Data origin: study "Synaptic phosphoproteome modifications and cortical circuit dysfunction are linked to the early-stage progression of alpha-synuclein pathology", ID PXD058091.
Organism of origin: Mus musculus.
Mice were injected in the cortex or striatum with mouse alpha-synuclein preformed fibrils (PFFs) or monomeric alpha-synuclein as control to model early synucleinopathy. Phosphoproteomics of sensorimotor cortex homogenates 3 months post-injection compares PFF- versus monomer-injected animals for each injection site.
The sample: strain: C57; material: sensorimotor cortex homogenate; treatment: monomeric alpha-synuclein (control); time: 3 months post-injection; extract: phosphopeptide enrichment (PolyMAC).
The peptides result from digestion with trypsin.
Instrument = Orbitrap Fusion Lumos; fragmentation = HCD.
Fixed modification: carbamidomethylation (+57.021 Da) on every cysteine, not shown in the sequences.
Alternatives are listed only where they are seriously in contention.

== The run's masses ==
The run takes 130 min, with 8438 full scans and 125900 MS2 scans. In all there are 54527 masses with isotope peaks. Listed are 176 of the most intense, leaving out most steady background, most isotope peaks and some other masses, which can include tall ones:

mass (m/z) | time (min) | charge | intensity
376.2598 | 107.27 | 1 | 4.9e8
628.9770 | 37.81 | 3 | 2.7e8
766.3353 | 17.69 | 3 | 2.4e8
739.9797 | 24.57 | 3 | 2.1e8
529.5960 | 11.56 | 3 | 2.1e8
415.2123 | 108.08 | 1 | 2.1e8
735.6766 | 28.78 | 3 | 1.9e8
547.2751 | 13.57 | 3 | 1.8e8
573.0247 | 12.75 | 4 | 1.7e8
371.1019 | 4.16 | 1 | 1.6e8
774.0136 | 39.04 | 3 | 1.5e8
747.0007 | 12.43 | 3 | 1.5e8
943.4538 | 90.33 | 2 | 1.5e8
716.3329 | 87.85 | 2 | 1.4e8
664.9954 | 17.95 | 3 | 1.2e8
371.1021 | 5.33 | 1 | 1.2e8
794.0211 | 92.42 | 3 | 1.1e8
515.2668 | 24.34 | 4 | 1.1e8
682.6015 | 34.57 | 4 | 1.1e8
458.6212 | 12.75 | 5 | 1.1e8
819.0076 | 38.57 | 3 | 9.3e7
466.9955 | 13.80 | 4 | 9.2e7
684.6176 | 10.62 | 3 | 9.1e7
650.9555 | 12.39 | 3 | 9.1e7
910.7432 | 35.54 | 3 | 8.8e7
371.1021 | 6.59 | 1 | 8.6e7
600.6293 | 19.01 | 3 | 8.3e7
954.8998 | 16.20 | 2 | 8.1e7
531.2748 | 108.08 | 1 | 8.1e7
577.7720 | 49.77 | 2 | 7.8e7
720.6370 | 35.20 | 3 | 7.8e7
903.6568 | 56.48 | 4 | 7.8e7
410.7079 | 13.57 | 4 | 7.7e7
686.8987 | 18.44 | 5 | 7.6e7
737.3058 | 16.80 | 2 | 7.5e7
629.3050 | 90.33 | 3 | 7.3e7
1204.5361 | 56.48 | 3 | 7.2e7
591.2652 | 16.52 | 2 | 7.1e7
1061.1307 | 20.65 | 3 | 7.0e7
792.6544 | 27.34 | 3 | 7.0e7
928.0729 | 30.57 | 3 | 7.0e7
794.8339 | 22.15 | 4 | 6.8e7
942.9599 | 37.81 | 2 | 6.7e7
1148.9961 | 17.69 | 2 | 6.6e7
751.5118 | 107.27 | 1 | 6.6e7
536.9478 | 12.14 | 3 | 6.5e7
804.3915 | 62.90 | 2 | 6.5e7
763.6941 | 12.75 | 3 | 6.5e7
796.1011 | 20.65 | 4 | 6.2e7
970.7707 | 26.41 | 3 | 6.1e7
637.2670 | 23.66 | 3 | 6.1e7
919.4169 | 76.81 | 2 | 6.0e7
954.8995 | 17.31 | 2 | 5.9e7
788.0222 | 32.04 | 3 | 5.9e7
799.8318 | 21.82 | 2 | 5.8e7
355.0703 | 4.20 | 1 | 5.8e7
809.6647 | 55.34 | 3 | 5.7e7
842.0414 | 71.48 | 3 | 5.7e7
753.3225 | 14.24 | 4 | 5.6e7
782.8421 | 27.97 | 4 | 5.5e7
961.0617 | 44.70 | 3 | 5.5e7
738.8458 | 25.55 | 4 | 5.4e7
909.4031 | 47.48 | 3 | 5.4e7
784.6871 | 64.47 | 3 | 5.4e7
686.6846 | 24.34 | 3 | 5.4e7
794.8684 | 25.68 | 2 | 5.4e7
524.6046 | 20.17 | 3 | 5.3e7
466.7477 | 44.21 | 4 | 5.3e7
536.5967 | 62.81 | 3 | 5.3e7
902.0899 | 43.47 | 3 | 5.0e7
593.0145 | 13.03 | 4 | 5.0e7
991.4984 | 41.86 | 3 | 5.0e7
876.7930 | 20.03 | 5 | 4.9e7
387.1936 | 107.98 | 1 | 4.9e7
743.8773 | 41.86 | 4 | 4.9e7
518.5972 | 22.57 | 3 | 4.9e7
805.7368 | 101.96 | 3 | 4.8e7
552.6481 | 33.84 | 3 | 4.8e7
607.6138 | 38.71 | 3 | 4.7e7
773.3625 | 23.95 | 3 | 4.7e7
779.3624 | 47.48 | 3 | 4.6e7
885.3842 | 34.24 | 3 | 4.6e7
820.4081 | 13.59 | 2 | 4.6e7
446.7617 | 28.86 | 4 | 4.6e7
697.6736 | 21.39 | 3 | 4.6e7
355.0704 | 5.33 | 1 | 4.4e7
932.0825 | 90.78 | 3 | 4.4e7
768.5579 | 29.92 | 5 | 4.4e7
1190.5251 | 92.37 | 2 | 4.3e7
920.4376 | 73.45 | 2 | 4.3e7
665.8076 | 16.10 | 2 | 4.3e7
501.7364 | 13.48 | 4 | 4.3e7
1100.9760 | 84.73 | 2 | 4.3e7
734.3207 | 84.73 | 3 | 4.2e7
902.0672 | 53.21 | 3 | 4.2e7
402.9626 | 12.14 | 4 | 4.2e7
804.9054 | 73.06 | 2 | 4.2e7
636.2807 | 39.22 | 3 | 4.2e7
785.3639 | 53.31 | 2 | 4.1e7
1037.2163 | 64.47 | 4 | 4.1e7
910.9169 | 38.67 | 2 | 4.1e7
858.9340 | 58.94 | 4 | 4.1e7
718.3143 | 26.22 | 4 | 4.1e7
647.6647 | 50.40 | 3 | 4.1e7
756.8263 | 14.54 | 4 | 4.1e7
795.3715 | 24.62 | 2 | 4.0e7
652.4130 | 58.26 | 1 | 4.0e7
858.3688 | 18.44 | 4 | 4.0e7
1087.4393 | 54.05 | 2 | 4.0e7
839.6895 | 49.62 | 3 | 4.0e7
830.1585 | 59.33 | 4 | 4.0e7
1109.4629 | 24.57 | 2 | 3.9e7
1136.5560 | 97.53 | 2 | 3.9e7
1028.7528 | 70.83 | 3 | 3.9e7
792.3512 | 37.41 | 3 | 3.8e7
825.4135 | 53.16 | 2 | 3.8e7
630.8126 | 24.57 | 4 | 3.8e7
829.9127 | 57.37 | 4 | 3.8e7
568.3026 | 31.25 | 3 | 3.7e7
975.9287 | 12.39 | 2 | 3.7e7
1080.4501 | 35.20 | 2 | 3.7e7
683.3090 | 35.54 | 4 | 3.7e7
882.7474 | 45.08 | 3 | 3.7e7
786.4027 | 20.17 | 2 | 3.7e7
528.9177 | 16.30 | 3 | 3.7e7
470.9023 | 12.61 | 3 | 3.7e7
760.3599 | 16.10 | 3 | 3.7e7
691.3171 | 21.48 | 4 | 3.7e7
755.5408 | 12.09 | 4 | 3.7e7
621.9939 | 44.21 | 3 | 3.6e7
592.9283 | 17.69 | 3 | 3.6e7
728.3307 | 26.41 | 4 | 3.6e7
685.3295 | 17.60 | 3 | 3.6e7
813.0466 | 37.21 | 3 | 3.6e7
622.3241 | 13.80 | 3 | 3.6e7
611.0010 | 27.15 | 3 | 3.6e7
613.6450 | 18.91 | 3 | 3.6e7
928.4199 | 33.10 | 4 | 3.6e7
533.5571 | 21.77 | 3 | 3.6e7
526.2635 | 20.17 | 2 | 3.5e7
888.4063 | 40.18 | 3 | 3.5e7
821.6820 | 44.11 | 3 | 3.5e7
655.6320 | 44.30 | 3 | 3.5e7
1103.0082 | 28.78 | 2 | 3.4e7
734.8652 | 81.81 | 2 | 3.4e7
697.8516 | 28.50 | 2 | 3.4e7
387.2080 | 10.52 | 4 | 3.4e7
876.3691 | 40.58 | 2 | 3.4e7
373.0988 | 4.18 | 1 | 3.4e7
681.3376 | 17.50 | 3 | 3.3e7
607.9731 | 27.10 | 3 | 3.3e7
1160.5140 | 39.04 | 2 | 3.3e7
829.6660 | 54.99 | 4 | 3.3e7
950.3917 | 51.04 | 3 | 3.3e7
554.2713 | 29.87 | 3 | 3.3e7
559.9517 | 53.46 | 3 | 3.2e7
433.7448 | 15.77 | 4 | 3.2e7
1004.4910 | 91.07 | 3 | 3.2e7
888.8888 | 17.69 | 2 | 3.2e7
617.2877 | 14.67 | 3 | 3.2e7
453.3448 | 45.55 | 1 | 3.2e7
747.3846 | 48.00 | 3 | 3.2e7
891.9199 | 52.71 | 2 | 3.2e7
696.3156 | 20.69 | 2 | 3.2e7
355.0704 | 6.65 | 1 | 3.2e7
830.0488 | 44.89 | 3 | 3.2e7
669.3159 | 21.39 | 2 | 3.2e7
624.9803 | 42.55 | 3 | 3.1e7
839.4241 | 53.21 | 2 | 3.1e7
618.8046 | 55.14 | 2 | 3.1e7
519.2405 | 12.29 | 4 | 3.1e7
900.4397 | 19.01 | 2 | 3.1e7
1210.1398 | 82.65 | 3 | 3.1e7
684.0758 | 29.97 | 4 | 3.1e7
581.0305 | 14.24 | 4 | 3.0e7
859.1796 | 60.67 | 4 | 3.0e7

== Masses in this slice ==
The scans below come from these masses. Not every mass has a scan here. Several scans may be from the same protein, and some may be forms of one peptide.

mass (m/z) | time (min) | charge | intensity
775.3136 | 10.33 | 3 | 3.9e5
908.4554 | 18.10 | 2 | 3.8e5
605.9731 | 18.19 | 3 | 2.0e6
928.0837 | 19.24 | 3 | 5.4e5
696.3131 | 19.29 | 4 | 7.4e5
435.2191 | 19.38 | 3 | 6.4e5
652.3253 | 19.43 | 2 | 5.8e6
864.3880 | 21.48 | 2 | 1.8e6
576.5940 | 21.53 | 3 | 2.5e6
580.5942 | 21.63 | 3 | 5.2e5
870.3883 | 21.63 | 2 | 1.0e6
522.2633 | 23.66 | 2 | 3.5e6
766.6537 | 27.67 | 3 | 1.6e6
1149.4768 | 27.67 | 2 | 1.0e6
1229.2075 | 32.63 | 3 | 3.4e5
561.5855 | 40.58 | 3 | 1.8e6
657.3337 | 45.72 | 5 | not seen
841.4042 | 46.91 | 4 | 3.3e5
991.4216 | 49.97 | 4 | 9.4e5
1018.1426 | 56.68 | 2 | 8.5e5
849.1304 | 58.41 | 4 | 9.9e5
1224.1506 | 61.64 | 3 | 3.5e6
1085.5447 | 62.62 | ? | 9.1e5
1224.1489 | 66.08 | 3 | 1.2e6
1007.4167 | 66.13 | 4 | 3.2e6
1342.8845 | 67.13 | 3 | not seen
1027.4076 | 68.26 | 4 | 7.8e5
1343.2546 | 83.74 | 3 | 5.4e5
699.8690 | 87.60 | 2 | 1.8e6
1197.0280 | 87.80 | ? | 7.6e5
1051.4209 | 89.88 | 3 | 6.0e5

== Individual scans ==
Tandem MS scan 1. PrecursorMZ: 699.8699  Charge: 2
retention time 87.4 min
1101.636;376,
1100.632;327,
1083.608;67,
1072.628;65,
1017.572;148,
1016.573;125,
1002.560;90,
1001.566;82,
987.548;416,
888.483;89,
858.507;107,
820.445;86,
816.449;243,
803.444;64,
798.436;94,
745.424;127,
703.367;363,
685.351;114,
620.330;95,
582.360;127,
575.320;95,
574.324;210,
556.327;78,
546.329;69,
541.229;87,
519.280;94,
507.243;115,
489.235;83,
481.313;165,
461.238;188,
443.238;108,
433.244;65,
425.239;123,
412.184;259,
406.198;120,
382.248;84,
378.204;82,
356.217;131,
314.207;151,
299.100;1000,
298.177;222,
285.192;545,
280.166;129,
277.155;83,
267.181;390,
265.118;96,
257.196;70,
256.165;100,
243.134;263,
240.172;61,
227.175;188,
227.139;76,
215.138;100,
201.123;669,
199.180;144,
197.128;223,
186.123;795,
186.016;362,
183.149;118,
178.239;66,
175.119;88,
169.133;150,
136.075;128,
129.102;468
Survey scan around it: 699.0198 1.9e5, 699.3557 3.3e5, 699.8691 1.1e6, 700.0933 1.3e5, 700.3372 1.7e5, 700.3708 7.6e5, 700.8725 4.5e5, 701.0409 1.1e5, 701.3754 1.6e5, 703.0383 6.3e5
Best candidate: GKVPVTYLELLS[Phospho]
Est. probability: 99%
Runners-up: none found
Interpreted peaks: y2 299.100 | b2 186.123 | y2-H3PO4 201.123 | b3 285.192 | b9 987.548 | b3-H2O 267.181 | b10 isotope 1101.636 | internal PVTYLE 703.367 | y1 186.016 | b10 1100.632 | internal LE 243.134 | y3 412.184 | internal VP 197.128 | internal PVT 298.177 | internal PVTYL 574.324 | internal PVTY 461.238 | internal LL 227.175 | b5 481.313 | y3-H3PO4 314.207 | internal VP-CO 169.133 | y9-H3PO4 isotope 1017.572 | internal LL-CO 199.180 | internal LEL 356.217 | internal PVT-H2O 280.166 | Imm-Y 136.075 | b6 582.360 | b7 745.424 | y9-H3PO4 1016.573 | internal YLE 406.198 | internal TYLE 507.243 | b8 858.507 | internal LE-CO 215.138 | internal TY 265.118 | internal YLEL 519.280 | y4 541.229 | y7-H3PO4 820.445 | b4 382.248 | internal YL 277.155 | internal TYL 378.204 | a3 257.196 | b10-NH3 1083.608

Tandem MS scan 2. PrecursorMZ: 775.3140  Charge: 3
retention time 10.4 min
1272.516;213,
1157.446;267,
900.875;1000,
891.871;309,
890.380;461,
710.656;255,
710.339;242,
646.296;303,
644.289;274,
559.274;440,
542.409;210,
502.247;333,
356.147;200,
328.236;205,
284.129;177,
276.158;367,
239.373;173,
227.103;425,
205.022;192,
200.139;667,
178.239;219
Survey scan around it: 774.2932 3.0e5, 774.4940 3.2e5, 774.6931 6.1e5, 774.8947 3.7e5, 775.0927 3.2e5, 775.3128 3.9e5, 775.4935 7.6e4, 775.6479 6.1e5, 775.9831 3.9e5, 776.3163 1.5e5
Best candidate: AKKPESS[Phospho]KDS[Phospho]SEDESGPEEK
Est. probability: 20%
Runners-up: AKKPES[Phospho]SKDS[Phospho]SEDESGPEEK [20%]; AKKPES[Phospho]S[Phospho]KDSSEDESGPEEK [15%]; AKKPESSKDS[Phospho]S[Phospho]EDESGPEEK [10%]; something unlisted [35%]
Interpreted peaks for the first candidate: b2 200.139 | y8 890.380 | y5 559.274 | internal PE 227.103 | y2 276.158 | y4 502.247 | y6 646.296 | b3 328.236 | internal PEE 356.147

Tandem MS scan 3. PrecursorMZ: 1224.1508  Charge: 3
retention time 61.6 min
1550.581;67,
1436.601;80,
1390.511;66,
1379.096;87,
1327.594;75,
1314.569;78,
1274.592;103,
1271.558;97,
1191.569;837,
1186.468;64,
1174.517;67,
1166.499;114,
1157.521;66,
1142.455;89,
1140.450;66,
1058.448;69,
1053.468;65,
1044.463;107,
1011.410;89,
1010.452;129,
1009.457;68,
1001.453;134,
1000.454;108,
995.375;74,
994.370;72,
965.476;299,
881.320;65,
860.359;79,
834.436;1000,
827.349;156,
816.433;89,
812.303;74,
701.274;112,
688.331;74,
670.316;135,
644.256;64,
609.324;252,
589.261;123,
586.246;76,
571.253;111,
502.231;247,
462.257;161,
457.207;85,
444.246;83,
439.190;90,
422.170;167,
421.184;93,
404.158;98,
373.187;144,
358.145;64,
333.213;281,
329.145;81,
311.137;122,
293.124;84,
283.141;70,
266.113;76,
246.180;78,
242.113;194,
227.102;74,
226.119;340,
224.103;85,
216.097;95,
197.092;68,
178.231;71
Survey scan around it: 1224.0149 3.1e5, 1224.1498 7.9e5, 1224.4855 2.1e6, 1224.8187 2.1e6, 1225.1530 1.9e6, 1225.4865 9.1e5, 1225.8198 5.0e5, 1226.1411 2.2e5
Best candidate: GPSSQEDESGGLEDS[Phospho]PDRGACST[Phospho]PEMPQFESVK
Est. probability: 60%
Runners-up: GPSSQEDESGGLEDS[Phospho]PDRGACS[Phospho]TPEMPQFESVK [20%]; GPSSQEDES[Phospho]GGLEDSPDRGACST[Phospho]PEMPQFESVK [10%]; something unlisted [10%]
Interpreted peaks for the first candidate: y7 834.436 | y10 1191.569 | internal PQ 226.119 | y8 965.476 | y3 333.213 | y5 609.324 | internal PQFE 502.231 | b3 242.113 | y4 462.257 | internal PQF 373.187 | internal PQFES 589.261 | b4-H2O 311.137 | b7 701.274 | internal SQ 216.097 | b5-H2O 439.190 | y7-H2O 816.433 | b5 457.207 | b3-H2O 224.103 | y4-H2O 444.246 | b4 329.145 | y26-H3PO4(2+) 1436.601 | y2 246.180 | b6 586.246 | internal PQFESV 688.331 | internal PE 227.102 | b8-H2O 812.303 | y18(2+) 1058.448 | y18-H3PO4(2+) 1009.457 | internal PEM 358.145 | internal PSSQED 644.256

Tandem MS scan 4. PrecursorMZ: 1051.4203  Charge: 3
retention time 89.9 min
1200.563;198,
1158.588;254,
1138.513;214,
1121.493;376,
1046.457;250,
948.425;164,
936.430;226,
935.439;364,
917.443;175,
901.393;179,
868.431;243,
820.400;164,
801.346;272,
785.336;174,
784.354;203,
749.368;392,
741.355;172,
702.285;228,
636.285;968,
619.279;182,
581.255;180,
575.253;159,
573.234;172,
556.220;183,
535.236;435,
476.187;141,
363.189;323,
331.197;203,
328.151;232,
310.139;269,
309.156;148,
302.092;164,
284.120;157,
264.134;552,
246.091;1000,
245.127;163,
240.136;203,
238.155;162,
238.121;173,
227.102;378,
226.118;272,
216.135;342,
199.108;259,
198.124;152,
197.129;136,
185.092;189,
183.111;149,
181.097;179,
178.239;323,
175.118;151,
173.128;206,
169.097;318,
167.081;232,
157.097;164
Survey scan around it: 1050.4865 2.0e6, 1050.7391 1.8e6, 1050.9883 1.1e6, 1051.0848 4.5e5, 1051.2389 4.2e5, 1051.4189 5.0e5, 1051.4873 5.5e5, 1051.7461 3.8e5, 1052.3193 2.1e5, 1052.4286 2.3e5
Best candidate: MNVPETMNEVLDMS[Phospho]DDEGEDAITGDTDK picked at isotope +1
Est. probability: 50%
Runners-up: MNVPET[Phospho]MNEVLDMSDDEGEDAITGDTDK picked at isotope +1 [40%]
Interpreted peaks for the first candidate: b2 246.091 | y6 636.285 | y5 535.236 | y7 749.368 | y11 1121.493 | y9 935.439 | y3 363.189 | internal PET-H2O 310.139 | y10-H2O 1046.457 | internal PET 328.151 | b7-H2O 785.336 | internal PETMN 573.234 | y8 820.400

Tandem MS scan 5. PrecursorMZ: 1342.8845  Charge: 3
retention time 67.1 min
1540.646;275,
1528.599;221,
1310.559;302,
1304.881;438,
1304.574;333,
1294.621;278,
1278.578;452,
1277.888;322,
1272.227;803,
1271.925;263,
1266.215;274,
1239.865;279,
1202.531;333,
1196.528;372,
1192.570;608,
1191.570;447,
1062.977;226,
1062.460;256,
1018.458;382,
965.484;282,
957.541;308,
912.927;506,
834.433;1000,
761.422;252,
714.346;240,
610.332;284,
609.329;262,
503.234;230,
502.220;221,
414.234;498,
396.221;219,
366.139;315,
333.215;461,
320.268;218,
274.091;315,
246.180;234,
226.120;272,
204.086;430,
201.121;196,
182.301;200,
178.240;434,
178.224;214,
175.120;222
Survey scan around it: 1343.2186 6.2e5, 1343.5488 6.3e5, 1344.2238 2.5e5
Best candidate: DLKGPSS[Phospho]QEDESGGLEDS[Phospho]PDRGACSTPEMPQFESVK
Est. probability: 25%
Runners-up: DLKGPS[Phospho]SQEDESGGLEDS[Phospho]PDRGACSTPEMPQFESVK [10%]; DLKGPSSQEDES[Phospho]GGLEDS[Phospho]PDRGACSTPEMPQFESVK [10%]; DLKGPSS[Phospho]QEDES[Phospho]GGLEDSPDRGACSTPEMPQFESVK [5%]; something unlisted [50%]
Interpreted peaks for the first candidate: y7 834.433 | y10 isotope 1192.570 | b4 414.234 | y3 333.215 | y10 1191.570 | y18(2+) 1018.458 | y8 965.484 | y5 609.329 | y2 246.180 | b4-H2O 396.221 | a2 201.121

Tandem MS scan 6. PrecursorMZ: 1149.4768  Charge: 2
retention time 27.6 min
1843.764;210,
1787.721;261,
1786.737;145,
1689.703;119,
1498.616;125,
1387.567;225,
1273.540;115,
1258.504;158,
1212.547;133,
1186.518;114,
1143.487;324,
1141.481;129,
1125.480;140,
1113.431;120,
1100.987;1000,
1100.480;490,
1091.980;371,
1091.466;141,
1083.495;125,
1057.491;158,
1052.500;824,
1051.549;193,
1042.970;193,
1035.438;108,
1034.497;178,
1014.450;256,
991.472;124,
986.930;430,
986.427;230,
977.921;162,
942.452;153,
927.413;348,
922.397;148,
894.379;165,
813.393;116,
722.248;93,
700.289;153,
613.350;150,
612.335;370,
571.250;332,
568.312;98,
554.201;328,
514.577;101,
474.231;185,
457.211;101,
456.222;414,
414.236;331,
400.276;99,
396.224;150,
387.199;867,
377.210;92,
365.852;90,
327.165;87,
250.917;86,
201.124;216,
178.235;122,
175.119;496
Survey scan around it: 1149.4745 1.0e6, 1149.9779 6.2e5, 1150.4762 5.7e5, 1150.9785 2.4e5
Best candidate: DLKGPSSQEDESGGLEDS[Phospho]PDR
Est. probability: 99%
Runners-up: none found
Interpreted peaks: precursor-H3PO4(2+) isotope 1100.987 | y3 387.199 | y1 175.119 | precursor-H3PO4(2+) 1100.480 | y19-H3PO4(2+) isotope 986.930 | y4-H3PO4 456.222 | y20(2+) 1091.980 | y9-H3PO4 927.413 | y5-H3PO4 571.250 | b4 414.236 | y4 554.201 | y11-H3PO4 1143.487 | y10-H3PO4 1014.450 | y19-H3PO4(2+) 986.427 | y13-H3PO4 1387.567 | a2 201.124 | y18-H3PO4 1843.764 | y20-H3PO4(2+) 1042.970 | y12-H3PO4 1258.504 | b10 1057.491 | y6-H3PO4 700.289 | b9 942.452 | b4-H2O 396.224 | y18-H3PO4(2+) 922.397 | y17-H3PO4 1786.737 | y16-H3PO4 1689.703 | b12 1273.540 | b11 1186.518 | y19(2+) 1035.438

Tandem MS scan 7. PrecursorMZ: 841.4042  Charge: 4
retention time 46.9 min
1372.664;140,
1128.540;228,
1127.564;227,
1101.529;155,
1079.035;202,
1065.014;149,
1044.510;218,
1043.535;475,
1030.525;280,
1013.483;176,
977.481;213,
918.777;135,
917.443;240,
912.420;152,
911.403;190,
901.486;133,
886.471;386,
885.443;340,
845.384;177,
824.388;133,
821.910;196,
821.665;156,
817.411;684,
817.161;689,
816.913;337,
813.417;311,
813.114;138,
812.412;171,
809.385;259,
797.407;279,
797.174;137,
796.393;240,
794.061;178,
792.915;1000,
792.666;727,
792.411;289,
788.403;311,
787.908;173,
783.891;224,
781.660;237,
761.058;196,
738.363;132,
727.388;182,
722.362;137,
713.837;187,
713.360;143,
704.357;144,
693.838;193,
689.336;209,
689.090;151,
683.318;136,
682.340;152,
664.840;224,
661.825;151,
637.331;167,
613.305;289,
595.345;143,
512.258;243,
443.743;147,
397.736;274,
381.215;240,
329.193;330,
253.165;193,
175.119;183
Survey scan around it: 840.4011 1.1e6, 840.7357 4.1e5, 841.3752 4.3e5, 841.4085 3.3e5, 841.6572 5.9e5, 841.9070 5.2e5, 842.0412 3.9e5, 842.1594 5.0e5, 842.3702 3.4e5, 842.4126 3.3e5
Best candidate: unassigned

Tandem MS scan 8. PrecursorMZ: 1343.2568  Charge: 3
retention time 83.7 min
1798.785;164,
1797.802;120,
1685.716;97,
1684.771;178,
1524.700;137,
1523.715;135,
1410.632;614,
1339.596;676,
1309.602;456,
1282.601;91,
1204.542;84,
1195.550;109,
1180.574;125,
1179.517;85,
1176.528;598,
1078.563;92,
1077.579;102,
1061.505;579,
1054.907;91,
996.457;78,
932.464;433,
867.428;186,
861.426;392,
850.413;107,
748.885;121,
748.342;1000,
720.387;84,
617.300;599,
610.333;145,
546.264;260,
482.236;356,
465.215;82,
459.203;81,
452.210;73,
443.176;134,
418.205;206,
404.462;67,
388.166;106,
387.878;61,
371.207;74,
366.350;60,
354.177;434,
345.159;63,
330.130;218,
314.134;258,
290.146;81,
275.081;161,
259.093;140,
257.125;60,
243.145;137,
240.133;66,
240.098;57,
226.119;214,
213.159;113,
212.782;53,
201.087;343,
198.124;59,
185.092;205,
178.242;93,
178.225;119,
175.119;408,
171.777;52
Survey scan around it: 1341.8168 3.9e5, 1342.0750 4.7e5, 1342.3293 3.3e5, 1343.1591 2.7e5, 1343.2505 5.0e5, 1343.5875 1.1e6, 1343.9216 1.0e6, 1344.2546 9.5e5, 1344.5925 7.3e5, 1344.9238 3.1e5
Best candidate: [Acetyl]-AAEEPQQQKQEPLGS[Phospho]DSEGVNCLAYDEAIMAQQDR
Est. probability: 50%
Runners-up: [Acetyl]-AAEEPQQQKQEPLGSDS[Phospho]EGVNCLAYDEAIMAQQDR [50%]
Interpreted peaks for the first candidate: y6 748.342 | y11 1339.596 | y12 1410.632 | y5 617.300 | y10 1176.528 | y9 1061.505 | b11 1309.602 | internal PQQ 354.177 | y8 932.464 | y1 175.119 | y7 861.426 | internal PQQQ 482.236 | internal AE 201.087 | y4 546.264 | b3 314.134 | internal AEE 330.130 | internal PQ 226.119 | y3 418.205 | b2 185.092 | internal NC 275.081 | internal PQQQK 610.333 | internal EE 259.093 | y13 1523.715 | b4 443.176 | y15 1797.802 | internal NCL 388.166 | y2 290.146 | internal NCLA 459.203 | internal CLA 345.159 | internal QQ 257.125 | internal PQ-CO 198.124

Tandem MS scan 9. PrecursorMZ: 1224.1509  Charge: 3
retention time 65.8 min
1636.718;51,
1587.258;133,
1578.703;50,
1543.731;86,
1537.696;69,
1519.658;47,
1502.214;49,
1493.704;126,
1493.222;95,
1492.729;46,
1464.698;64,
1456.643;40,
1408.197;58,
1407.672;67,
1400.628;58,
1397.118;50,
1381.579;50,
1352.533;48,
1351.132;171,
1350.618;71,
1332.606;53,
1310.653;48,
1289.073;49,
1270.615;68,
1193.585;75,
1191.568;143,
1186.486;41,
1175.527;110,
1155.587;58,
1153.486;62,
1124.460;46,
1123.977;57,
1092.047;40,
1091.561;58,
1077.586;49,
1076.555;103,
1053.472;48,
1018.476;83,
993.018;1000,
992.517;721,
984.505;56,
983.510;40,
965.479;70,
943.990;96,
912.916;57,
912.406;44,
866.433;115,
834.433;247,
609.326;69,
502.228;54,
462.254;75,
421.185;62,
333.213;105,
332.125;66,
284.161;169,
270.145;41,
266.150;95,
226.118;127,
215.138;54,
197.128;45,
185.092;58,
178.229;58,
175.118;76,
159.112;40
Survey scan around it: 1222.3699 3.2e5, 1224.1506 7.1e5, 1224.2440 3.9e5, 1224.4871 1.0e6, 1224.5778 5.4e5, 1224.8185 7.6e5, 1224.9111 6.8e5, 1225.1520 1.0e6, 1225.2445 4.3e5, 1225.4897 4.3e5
Best candidate: GPSS[Phospho]QEDESGGLEDS[Phospho]PDRGACSTPEMPQFESVK
Est. probability: 10%
Runners-up: GPS[Phospho]SQEDESGGLEDS[Phospho]PDRGACSTPEMPQFESVK [10%]; GPSSQEDES[Phospho]GGLEDS[Phospho]PDRGACSTPEMPQFESVK [10%]; something unlisted [70%]
Interpreted peaks for the first candidate: y7 834.433 | y10 1191.568 | y3 333.213 | y18(2+) 1018.476 | y4 462.254 | y8 965.479 | y5 609.326

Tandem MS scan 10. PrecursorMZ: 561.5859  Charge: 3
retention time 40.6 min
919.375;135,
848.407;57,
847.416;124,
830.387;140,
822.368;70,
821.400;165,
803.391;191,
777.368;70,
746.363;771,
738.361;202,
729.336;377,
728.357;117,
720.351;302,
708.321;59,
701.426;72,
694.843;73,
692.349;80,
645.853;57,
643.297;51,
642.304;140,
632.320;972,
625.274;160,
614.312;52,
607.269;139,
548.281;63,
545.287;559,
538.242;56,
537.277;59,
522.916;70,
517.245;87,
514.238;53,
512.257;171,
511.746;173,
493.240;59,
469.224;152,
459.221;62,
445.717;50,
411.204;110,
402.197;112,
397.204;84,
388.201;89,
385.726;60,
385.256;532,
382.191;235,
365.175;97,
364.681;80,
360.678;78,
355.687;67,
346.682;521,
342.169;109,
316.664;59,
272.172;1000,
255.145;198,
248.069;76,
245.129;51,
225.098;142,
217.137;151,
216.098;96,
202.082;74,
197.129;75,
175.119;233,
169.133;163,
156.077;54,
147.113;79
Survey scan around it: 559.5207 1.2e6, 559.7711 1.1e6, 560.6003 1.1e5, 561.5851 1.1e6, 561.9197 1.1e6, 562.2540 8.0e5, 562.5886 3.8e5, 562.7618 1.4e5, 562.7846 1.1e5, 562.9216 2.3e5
Best candidate: LMHSS[Phospho]SLTNSCIPR
Est. probability: 50%
Runners-up: LMHSSS[Phospho]LTNSCIPR [40%]
Interpreted peaks for the first candidate: y2 272.172 | y5 632.320 | y6 746.363 | y4 545.287 | y3 385.256 | y6-NH3 729.336 | b3 382.191 | y1 175.119 | b7-H3PO4 738.361 | y2-NH3 255.145 | b6-H3PO4 625.274 | b4 469.224 | a2 217.137 | internal HS 225.098 | y7-NH3 830.387 | b8-H2O 919.375 | y7 847.416 | y6-H2O 728.357 | y6-NH3(2+) 365.175 | internal TN 216.098 | y6-H2O(2+) 364.681 | internal SC 248.069 | internal NS 202.082 | y5(2+) 316.664 | b5-H3PO4 538.242 | y5-H2O 614.312

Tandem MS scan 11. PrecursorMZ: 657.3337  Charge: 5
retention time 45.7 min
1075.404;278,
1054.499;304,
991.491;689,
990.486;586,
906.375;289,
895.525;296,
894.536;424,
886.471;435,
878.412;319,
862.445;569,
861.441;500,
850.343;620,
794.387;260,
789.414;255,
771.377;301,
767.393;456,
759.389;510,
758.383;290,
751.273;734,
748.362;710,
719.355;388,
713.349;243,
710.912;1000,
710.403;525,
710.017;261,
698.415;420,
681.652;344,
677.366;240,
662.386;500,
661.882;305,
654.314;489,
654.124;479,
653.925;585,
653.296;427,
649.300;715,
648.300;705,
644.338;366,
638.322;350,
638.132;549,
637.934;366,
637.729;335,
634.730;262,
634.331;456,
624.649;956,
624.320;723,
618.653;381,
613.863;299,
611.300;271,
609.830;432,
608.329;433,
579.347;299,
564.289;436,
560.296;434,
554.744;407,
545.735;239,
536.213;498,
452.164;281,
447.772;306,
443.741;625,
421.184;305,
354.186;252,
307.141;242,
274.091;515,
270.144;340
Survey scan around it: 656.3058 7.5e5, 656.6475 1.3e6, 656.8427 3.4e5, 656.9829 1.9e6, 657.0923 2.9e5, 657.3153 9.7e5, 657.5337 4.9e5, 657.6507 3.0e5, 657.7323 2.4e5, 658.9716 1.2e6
Best candidate: LRPTRTSSESIY[Phospho]SRPGSSIPGSPGHTIYAK
Est. probability: 10%
Runners-up: LRPTRTSS[Phospho]ESIYSRPGSSIPGSPGHTIYAK [10%]; LRPTRTSSES[Phospho]IYSRPGSSIPGSPGHTIYAK [10%]; LRPTRTS[Phospho]SESIYSRPGSSIPGSPGHTIYAK [10%]; something unlisted [60%]
Interpreted peaks for the first candidate: y8(2+) 443.741 | precursor-NH3(5+) 653.925 | precursor-H3PO4(5+) 2nd isotope 638.132 | precursor-NH3(5+) isotope 654.124 | y11(2+) 564.289 | y8 886.471 | b19(3+) 719.355 | precursor-H3PO4(5+) isotope 637.934 | b18(3+) 681.652 | precursor-H3PO4(5+) 637.729 | y7 789.414

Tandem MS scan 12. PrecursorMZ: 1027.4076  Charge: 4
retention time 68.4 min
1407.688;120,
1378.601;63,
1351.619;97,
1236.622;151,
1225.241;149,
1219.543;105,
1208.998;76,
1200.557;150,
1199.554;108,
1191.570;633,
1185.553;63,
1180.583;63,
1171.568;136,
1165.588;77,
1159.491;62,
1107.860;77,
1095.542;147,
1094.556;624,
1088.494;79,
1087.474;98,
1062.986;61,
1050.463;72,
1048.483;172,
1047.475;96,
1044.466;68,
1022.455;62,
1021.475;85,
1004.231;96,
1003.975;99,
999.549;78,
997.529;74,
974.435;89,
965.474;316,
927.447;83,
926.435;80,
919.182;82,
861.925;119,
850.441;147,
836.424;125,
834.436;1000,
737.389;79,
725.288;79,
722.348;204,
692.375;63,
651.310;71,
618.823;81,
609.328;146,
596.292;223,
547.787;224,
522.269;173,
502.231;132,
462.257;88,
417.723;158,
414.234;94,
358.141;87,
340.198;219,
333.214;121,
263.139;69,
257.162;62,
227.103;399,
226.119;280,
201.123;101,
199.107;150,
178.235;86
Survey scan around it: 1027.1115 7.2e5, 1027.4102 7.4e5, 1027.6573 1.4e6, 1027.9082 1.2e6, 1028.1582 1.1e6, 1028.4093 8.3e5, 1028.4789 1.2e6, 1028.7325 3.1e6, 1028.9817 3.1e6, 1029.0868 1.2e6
Best candidate: DLKGPS[Phospho]S[Phospho]QEDESGGLEDS[Phospho]PDRGACSTPEMPQFESVK
Est. probability: 15%
Runners-up: DLKGPS[Phospho]SQEDES[Phospho]GGLEDS[Phospho]PDRGACSTPEMPQFESVK [15%]; DLKGPSS[Phospho]QEDES[Phospho]GGLEDS[Phospho]PDRGACSTPEMPQFESVK [10%]; DLKGPS[Phospho]S[Phospho]QEDESGGLEDSPDRGACST[Phospho]PEMPQFESVK [5%]; something unlisted [55%]
Interpreted peaks for the first candidate: y7 834.436 | y10 1191.570 | y8 965.474 | y10(2+) 596.292 | y7(2+) 417.723 | b4-NH3(2+) 199.107 | y5 609.328 | internal PQFE 502.231 | y3 333.214 | a2 201.123 | b4 414.234 | y4 462.257 | internal PEM 358.141 | b14-H3PO4(2+) 725.288 | y6 737.389 | y20(2+) 1159.491

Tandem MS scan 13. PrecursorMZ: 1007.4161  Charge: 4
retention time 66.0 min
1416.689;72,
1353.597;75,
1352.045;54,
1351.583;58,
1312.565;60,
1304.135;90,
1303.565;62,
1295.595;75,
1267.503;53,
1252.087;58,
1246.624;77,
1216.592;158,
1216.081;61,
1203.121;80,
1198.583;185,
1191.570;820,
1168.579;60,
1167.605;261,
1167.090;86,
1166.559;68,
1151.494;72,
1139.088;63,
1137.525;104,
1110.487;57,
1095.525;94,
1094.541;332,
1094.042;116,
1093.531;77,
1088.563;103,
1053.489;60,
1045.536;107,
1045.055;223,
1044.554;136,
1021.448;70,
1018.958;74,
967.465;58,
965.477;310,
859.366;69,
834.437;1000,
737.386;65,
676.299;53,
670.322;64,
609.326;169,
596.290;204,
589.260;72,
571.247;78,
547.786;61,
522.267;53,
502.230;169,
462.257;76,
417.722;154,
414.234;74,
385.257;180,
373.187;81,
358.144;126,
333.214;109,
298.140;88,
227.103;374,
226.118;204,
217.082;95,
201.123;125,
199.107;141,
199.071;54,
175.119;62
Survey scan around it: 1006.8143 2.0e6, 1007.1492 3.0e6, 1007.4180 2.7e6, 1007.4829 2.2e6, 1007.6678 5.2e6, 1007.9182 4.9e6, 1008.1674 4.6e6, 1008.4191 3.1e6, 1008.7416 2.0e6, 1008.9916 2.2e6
Best candidate: DLKGPS[Phospho]SQEDESGGLEDS[Phospho]PDRGACSTPEMPQFESVK
Est. probability: 25%
Runners-up: DLKGPSS[Phospho]QEDESGGLEDS[Phospho]PDRGACSTPEMPQFESVK [20%]; DLKGPSSQEDES[Phospho]GGLEDS[Phospho]PDRGACSTPEMPQFESVK [10%]; DLKGPS[Phospho]SQEDESGGLEDSPDRGACST[Phospho]PEMPQFESVK [5%]; something unlisted [40%]
Interpreted peaks for the first candidate: y7 834.437 | y10 1191.570 | y8 965.477 | y10(2+) 596.290 | internal PQFE 502.230 | y5 609.326 | y7(2+) 417.722 | b4-NH3(2+) 199.107 | internal PEM 358.144 | a2 201.123 | y3 333.214 | internal PQF 373.187 | y4 462.257 | b4 414.234 | internal PQFES 589.260 | y6 737.386 | b13-H3PO4 1312.565 | y20-H3PO4(2+) 1110.487

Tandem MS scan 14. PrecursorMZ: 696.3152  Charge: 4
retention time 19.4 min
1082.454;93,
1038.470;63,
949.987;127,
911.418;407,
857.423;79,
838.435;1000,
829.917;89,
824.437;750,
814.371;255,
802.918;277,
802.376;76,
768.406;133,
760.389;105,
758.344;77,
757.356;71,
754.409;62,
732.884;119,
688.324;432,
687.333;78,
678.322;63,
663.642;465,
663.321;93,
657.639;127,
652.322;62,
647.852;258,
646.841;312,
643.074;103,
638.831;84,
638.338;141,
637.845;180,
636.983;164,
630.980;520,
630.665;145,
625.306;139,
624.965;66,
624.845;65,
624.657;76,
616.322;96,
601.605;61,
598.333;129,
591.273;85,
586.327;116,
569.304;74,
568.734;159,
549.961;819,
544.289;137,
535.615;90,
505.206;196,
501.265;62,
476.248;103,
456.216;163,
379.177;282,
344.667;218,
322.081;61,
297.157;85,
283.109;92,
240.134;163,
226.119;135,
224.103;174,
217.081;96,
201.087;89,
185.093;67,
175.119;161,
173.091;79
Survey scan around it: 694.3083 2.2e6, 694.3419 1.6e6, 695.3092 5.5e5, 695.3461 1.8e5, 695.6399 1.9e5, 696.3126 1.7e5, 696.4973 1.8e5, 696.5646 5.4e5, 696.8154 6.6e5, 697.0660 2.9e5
Best candidate: KGGALREERPGAAGGGAS[Phospho]APGS[Phospho]PDETAR
Est. probability: 90%
Runners-up: none found
Interpreted peaks: b19-H3PO4(2+) 838.435 | b8-NH3 824.437 | y6 688.324 | y9-H3PO4 911.418 | y7-H3PO4(2+) 379.177 | b18-H3PO4(2+) 802.918 | y8-H3PO4 814.371 | y6(2+) 344.667 | y9(2+) 505.206 | y9-H3PO4(2+) 456.216 | y1 175.119 | b3-NH3 226.119 | b17(2+) 768.406 | b16(2+) 732.884 | y4 476.248 | y5 591.273 | b4-NH3 297.157 | internal TA 173.091 | y7-H3PO4 757.356 | internal PGS[Phospho] 322.081

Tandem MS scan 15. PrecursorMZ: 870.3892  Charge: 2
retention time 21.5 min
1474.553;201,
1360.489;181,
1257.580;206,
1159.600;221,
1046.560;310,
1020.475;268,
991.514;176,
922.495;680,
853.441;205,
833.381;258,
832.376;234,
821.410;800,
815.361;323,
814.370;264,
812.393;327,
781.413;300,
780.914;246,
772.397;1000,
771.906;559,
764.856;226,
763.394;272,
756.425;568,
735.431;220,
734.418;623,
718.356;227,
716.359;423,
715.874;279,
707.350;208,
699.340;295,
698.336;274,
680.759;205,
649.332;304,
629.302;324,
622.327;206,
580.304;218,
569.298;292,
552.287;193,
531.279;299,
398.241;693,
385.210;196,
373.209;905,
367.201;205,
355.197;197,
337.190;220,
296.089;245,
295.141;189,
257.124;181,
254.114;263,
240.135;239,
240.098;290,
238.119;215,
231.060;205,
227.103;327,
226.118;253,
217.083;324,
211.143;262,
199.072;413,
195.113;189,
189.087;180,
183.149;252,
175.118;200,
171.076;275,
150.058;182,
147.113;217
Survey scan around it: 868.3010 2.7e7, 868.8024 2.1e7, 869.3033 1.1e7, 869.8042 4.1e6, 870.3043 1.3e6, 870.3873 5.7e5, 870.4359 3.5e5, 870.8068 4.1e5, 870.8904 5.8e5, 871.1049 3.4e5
Best candidate: LPSSPAS[Phospho]PS[Phospho]PKGTPEK
Est. probability: 98%
Runners-up: none found
Interpreted peaks: y3 373.209 | y9-H3PO4 922.495 | y7 756.425 | y12-H3PO4(2+) 629.302 | y5 531.279 | y9 1020.475 | b2 211.143 | a2 183.149 | y15-H3PO4(2+) 764.856 | y1 147.113 | y12-H3PO4 1257.580 | b4-H2O 367.201 | y3-H2O 355.197 | b4 385.210

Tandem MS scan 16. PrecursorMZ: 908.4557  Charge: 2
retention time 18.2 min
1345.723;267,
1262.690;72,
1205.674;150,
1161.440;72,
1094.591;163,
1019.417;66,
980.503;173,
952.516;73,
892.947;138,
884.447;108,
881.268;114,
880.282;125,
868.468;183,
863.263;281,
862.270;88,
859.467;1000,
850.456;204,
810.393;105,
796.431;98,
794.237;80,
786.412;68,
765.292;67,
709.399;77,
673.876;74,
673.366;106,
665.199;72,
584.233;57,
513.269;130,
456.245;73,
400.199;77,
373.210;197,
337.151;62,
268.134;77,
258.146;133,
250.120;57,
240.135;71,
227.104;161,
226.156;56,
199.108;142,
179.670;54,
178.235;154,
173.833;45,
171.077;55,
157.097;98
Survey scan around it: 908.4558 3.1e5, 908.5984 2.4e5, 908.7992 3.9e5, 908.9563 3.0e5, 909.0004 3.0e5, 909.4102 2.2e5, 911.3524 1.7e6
Best candidate: RLPSSPASPSPKGT[Phospho]PEK
Est. probability: 90%
Runners-up: none found
Interpreted peaks: precursor-H3PO4(2+) 859.467 | b14-H3PO4 1345.723 | y3 373.210 | b10 980.503 | internal PE 227.104 | b12 1205.674 | internal PE-CO 199.108 | y2-H2O 258.146 | y5-H3PO4 513.269 | b14-H3PO4(2+) 673.366 | b8 796.431 | b7 709.399 | y4-H3PO4 456.245 | a10 952.516 | b13 1262.690 | b16-H3PO4(2+) 786.412 | internal PK 226.156

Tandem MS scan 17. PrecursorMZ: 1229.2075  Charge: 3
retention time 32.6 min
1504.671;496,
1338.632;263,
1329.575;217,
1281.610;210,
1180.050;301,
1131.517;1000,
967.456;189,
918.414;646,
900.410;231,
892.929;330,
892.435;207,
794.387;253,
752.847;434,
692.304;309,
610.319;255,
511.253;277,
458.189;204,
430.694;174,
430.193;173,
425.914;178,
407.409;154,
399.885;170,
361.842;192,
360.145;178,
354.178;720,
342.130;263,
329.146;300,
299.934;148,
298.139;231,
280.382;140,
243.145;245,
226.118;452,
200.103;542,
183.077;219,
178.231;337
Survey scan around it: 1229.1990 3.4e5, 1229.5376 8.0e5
Best candidate: AQEETPQQPEAAAAVTT[Phospho]PVT[Phospho]PAGHSHPETNSNEK picked at isotope +1
Est. probability: 20%
Runners-up: AQEET[Phospho]PQQPEAAAAVTTPVT[Phospho]PAGHSHPETNSNEK picked at isotope +1 [20%]; AQEET[Phospho]PQQPEAAAAVTT[Phospho]PVTPAGHSHPETNSNEK picked at isotope +1 [5%]; AQEETPQQPEAAAAVT[Phospho]TPVT[Phospho]PAGHSHPETNSNEK picked at isotope +1 [5%]; something unlisted [50%]
Interpreted peaks for the first candidate: internal PQQ 354.178 | y8 918.414 | b2 200.103 | y14 1504.671 | internal PAG 226.118 | y14(2+) 752.847 | b3 329.146 | internal PEAAAA 511.253 | internal PEA 298.139 | y8-H2O 900.410 | b2-NH3 183.077 | y25-H2O(2+) 1329.575 | b4 458.189 | a4 430.193

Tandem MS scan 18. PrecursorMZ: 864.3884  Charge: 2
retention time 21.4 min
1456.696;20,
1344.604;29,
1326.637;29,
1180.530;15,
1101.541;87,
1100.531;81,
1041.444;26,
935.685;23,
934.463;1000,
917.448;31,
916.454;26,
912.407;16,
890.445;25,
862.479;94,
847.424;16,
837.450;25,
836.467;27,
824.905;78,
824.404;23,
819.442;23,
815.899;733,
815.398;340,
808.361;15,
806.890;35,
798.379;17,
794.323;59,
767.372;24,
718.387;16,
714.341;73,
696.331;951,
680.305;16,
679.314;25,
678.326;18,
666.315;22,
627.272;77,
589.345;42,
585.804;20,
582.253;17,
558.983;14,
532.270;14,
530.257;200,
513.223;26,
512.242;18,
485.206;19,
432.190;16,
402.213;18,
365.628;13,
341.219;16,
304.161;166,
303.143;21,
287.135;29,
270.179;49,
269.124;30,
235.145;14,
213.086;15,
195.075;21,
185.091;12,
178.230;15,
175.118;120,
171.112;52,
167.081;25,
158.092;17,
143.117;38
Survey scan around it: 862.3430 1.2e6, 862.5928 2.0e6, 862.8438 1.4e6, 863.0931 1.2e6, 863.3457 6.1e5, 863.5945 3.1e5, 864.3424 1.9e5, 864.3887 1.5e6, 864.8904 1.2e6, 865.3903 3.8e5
Best candidate: AVVYRETDPS[Phospho]PEER
Est. probability: 99%
Runners-up: none found
Interpreted peaks: b8 934.463 | y6-H3PO4 696.331 | precursor-H3PO4(2+) 815.398 | y4 530.257 | y2 304.161 | y1 175.118 | b10-H3PO4 isotope 1101.541 | b10-H3PO4 1100.531 | y6 794.323 | b2 171.112 | b3 270.179 | b5 589.345 | a2 143.117 | b8-NH3 917.448 | y2-NH3 287.135 | b12-H3PO4 1326.637 | b8-H2O 916.454 | y4-NH3 513.223 | y9-H3PO4 1041.444 | b7 819.442 | y4-H2O 512.242 | y1-NH3 158.092 | y8-H3PO4 912.407 | b6 718.387 | internal DP 213.086 | internal DP-CO 185.091

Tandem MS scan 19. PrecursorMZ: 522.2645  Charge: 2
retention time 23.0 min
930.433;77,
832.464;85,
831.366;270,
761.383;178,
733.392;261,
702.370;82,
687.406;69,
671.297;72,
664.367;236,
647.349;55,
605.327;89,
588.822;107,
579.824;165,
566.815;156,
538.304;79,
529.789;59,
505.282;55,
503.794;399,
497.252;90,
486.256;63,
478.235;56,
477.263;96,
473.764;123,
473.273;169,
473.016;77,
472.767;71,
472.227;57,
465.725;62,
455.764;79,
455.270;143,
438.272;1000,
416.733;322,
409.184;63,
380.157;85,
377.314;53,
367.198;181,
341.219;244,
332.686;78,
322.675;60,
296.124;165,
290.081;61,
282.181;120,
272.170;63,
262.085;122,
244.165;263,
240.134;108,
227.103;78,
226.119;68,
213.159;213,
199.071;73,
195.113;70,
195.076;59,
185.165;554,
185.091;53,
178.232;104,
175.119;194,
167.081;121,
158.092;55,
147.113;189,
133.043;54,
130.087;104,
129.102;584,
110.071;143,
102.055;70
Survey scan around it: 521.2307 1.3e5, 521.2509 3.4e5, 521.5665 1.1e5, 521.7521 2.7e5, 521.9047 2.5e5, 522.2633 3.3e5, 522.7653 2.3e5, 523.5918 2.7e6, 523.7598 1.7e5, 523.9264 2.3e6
Best candidate: LVS[Phospho]PEPPPK
Est. probability: 99%
Runners-up: none found
Interpreted peaks: y4 438.272 | y1-H2O 129.102 | a2 185.165 | y8-H3PO4(2+) 416.733 | y7 831.366 | y2 244.165 | y7-H3PO4 733.392 | y3 341.219 | y6 664.367 | b2 213.159 | y1 147.113 | y7-H3PO4(2+) 367.198 | precursor-H3PO4(2+) 473.273 | b3-H3PO4 282.181 | y1-NH3 130.087 | b6-H3PO4 605.327 | y8-H3PO4 832.464 | b3 380.157 | y6(2+) 332.686 | internal PE 227.103 | y8 930.433 | internal PP 195.113 | Imm-E 102.055 | y8(2+) 465.725

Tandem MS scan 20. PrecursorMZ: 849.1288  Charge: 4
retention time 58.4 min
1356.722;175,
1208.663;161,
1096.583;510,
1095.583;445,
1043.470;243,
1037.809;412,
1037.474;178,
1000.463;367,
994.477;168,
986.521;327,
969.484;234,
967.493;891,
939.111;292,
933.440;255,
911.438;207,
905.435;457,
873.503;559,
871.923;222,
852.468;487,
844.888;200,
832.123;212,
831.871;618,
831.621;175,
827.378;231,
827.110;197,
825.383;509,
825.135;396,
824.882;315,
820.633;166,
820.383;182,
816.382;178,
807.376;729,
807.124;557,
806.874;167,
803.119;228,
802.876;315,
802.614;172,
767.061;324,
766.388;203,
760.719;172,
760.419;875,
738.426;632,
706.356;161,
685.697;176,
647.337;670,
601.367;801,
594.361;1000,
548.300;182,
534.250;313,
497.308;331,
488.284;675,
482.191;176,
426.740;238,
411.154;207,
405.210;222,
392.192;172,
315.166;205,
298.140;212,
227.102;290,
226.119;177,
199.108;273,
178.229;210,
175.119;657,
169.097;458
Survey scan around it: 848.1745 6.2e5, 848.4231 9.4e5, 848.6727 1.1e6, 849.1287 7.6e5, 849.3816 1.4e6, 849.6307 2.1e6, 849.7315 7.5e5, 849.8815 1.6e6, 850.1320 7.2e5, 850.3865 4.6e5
Best candidate: APES[Phospho]DTGDEDQDQERDAVFLKDNHLAIER
Est. probability: 65%
Runners-up: APESDT[Phospho]GDEDQDQERDAVFLKDNHLAIER [20%]
Interpreted peaks for the first candidate: y8 967.493 | y5 601.367 | y4 488.284 | y1 175.119 | y6 738.426 | y9 isotope 1096.583 | y7 852.468 | b2 169.097 | y9 1095.583 | y7(2+) 426.740 | b3 298.140 | y19(3+) 766.388 | y9(2+) 548.300 | b5-H3PO4 482.191 | y10 1208.663

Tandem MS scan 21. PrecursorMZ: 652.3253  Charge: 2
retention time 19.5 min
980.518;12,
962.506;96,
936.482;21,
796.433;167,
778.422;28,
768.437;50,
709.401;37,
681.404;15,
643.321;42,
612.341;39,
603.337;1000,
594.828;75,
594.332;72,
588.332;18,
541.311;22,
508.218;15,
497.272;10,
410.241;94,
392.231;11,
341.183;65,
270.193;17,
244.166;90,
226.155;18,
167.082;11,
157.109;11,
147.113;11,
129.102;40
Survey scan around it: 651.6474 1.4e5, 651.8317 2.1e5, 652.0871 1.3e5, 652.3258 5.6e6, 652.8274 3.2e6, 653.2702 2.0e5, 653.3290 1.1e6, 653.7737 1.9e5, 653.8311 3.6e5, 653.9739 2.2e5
Best candidate: RLPSSPASPS[Phospho]PK
Est. probability: 99%
Runners-up: none found
Interpreted peaks: precursor-H3PO4(2+) 603.337 | b8 796.433 | b10-H3PO4 962.506 | y4-H3PO4 410.241 | y2 244.166 | a8 768.437 | precursor-H2O(2+) 643.321 | y1-H2O 129.102 | b7 709.401 | b8-H2O 778.422 | b5 541.311 | y10-H3PO4 936.482 | y2-H2O 226.155 | b2 270.193 | y4 508.218 | a7 681.404 | y1 147.113 | y5-H3PO4 497.272

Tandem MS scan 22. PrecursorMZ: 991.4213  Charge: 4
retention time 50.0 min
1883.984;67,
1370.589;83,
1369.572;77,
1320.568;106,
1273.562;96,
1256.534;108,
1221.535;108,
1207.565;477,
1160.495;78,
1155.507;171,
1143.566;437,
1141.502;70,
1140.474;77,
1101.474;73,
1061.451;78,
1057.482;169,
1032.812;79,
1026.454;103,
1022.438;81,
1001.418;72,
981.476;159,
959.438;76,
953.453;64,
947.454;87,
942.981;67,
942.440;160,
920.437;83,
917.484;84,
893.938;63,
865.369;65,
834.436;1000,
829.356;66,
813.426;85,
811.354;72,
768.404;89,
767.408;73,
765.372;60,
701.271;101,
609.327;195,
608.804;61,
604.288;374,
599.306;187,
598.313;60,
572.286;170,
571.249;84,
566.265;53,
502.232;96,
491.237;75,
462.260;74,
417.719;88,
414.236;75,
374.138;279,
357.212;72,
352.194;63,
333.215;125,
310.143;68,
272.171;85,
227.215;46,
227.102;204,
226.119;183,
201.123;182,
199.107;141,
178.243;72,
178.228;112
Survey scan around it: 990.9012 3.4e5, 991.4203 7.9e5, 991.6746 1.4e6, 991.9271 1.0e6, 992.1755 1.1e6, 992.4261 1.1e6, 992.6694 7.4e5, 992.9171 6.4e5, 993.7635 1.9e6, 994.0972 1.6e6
Compared with scan 6, this peptide measures about 1664.72 Da heavier. Shared peaks include scan 6's b4, b9, b10 and b12.
Best candidate: DLKGPSSQEDESGGLEDS[Phospho]PDRGACSTPEM[Oxidation]PQFESVK
Est. probability: 80%
Runners-up: DLKGPSSQEDES[Phospho]GGLEDSPDRGACSTPEM[Oxidation]PQFESVK [5%]
Interpreted peaks for the first candidate: y7 834.436 | y10 1207.565 | y10-CH4SO 1143.566 | y10(2+) 604.288 | internal PEM[Oxidation] 374.138 | internal PE 227.102 | y5 609.327 | internal PQ 226.119 | a2 201.123 | b23-H3PO4(2+) 1155.507 | y10-CH4SO(2+) 572.286 | b10 1057.482 | b9 942.440 | y8 981.476 | b4-NH3(2+) 199.107 | y3 333.215 | b12-NH3 1256.534 | y18(2+) 1026.454 | internal PQFE 502.232 | b12 1273.562 | y7(2+) 417.719 | b8 813.426 | y16(2+) 920.437 | b14-NH3 1370.589 | b21(2+) 1140.474 | b14-H2O 1369.572 | b4 414.236 | y8(2+) 491.237 | y4 462.260 | b3 357.212 | b6 598.313

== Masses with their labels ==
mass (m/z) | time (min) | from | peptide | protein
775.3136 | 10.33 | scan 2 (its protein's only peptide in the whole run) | AKKPESS[Phospho]KDS[Phospho]SEDESGPEEK (only a guess) | Macrod2, if the peptide is right (rests on one peptide)
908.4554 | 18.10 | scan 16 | RLPSSPASPSPKGT[Phospho]PEK | Epb41l1
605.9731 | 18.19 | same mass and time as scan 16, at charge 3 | RLPSSPASPSPKGT[Phospho]PEK | Epb41l1
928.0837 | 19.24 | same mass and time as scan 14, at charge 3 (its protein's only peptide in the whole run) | KGGALREERPGAAGGGAS[Phospho]APGS[Phospho]PDETAR | Pcdh8 (rests on one peptide)
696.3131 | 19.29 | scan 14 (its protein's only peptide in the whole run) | KGGALREERPGAAGGGAS[Phospho]APGS[Phospho]PDETAR | Pcdh8 (rests on one peptide)
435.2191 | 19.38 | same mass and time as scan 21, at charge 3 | RLPSSPASPS[Phospho]PK | Epb41l1
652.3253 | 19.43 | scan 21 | RLPSSPASPS[Phospho]PK | Epb41l1
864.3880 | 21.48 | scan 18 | AVVYRETDPS[Phospho]PEER | Epb41l1
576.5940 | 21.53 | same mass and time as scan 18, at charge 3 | AVVYRETDPS[Phospho]PEER | Epb41l1
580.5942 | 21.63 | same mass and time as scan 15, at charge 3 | LPSSPAS[Phospho]PS[Phospho]PKGTPEK | Epb41l1
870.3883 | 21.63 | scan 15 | LPSSPAS[Phospho]PS[Phospho]PKGTPEK | Epb41l1
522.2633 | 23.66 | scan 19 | LVS[Phospho]PEPPPK | Epb41l1
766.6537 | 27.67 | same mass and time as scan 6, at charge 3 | DLKGPSSQEDESGGLEDS[Phospho]PDR | Epb41l1
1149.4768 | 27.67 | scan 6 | DLKGPSSQEDESGGLEDS[Phospho]PDR | Epb41l1
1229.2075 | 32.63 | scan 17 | AQEETPQQPEAAAAVTT[Phospho]PVT[Phospho]PAGHSHPETNSNEK picked at isotope +1 (only a guess) | Epb41l1, if the peptide is right
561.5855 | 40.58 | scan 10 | LMHSS[Phospho]SLTNSCIPR (site uncertain) | Pde4d
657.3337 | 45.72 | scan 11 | LRPTRTSSESIY[Phospho]SRPGSSIPGSPGHTIYAK (only a guess) | a variant or close relative of Ablim1, if the peptide is right
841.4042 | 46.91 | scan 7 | unknown | -
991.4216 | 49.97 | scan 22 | DLKGPSSQEDESGGLEDS[Phospho]PDRGACSTPEM[Oxidation]PQFESVK (site uncertain) | Epb41l1
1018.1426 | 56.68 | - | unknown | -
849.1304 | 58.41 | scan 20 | APES[Phospho]DTGDEDQDQERDAVFLKDNHLAIER (site uncertain) | Epb41l1
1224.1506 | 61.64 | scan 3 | GPSSQEDESGGLEDS[Phospho]PDRGACST[Phospho]PEMPQFESVK (site uncertain) | Epb41l1
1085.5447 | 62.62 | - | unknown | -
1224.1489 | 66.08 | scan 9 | GPSS[Phospho]QEDESGGLEDS[Phospho]PDRGACSTPEMPQFESVK (only a guess) | Epb41l1, if the peptide is right
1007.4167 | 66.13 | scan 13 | DLKGPS[Phospho]SQEDESGGLEDS[Phospho]PDRGACSTPEMPQFESVK (only a guess) | Epb41l1, if the peptide is right
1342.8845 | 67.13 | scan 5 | DLKGPSS[Phospho]QEDESGGLEDS[Phospho]PDRGACSTPEMPQFESVK (only a guess) | Epb41l1, if the peptide is right
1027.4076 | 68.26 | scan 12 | DLKGPS[Phospho]S[Phospho]QEDESGGLEDS[Phospho]PDRGACSTPEMPQFESVK (only a guess) | Epb41l1, if the peptide is right
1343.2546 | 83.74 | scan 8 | [Acetyl]-AAEEPQQQKQEPLGS[Phospho]DSEGVNCLAYDEAIMAQQDR (site uncertain) | Otub1
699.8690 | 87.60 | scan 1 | GKVPVTYLELLS[Phospho] | Sh3glb2
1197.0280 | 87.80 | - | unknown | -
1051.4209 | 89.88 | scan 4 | MNVPETMNEVLDMS[Phospho]DDEGEDAITGDTDK picked at isotope +1 (site uncertain) | Ank3

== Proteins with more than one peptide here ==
- Scans 3, 6, 15, 16, 18, 19, 20, 21 and 22: 9 peptides of Erythrocyte membrane protein band 4.1 like 1 (Epb41l1, E9PV14). These scans cover residues 376-384, 536-552, 1252-1280, 1337-1372 and 1536-1549 of its 1556 residues. Scans 5, 9, 12, 13 and 17 may belong here too.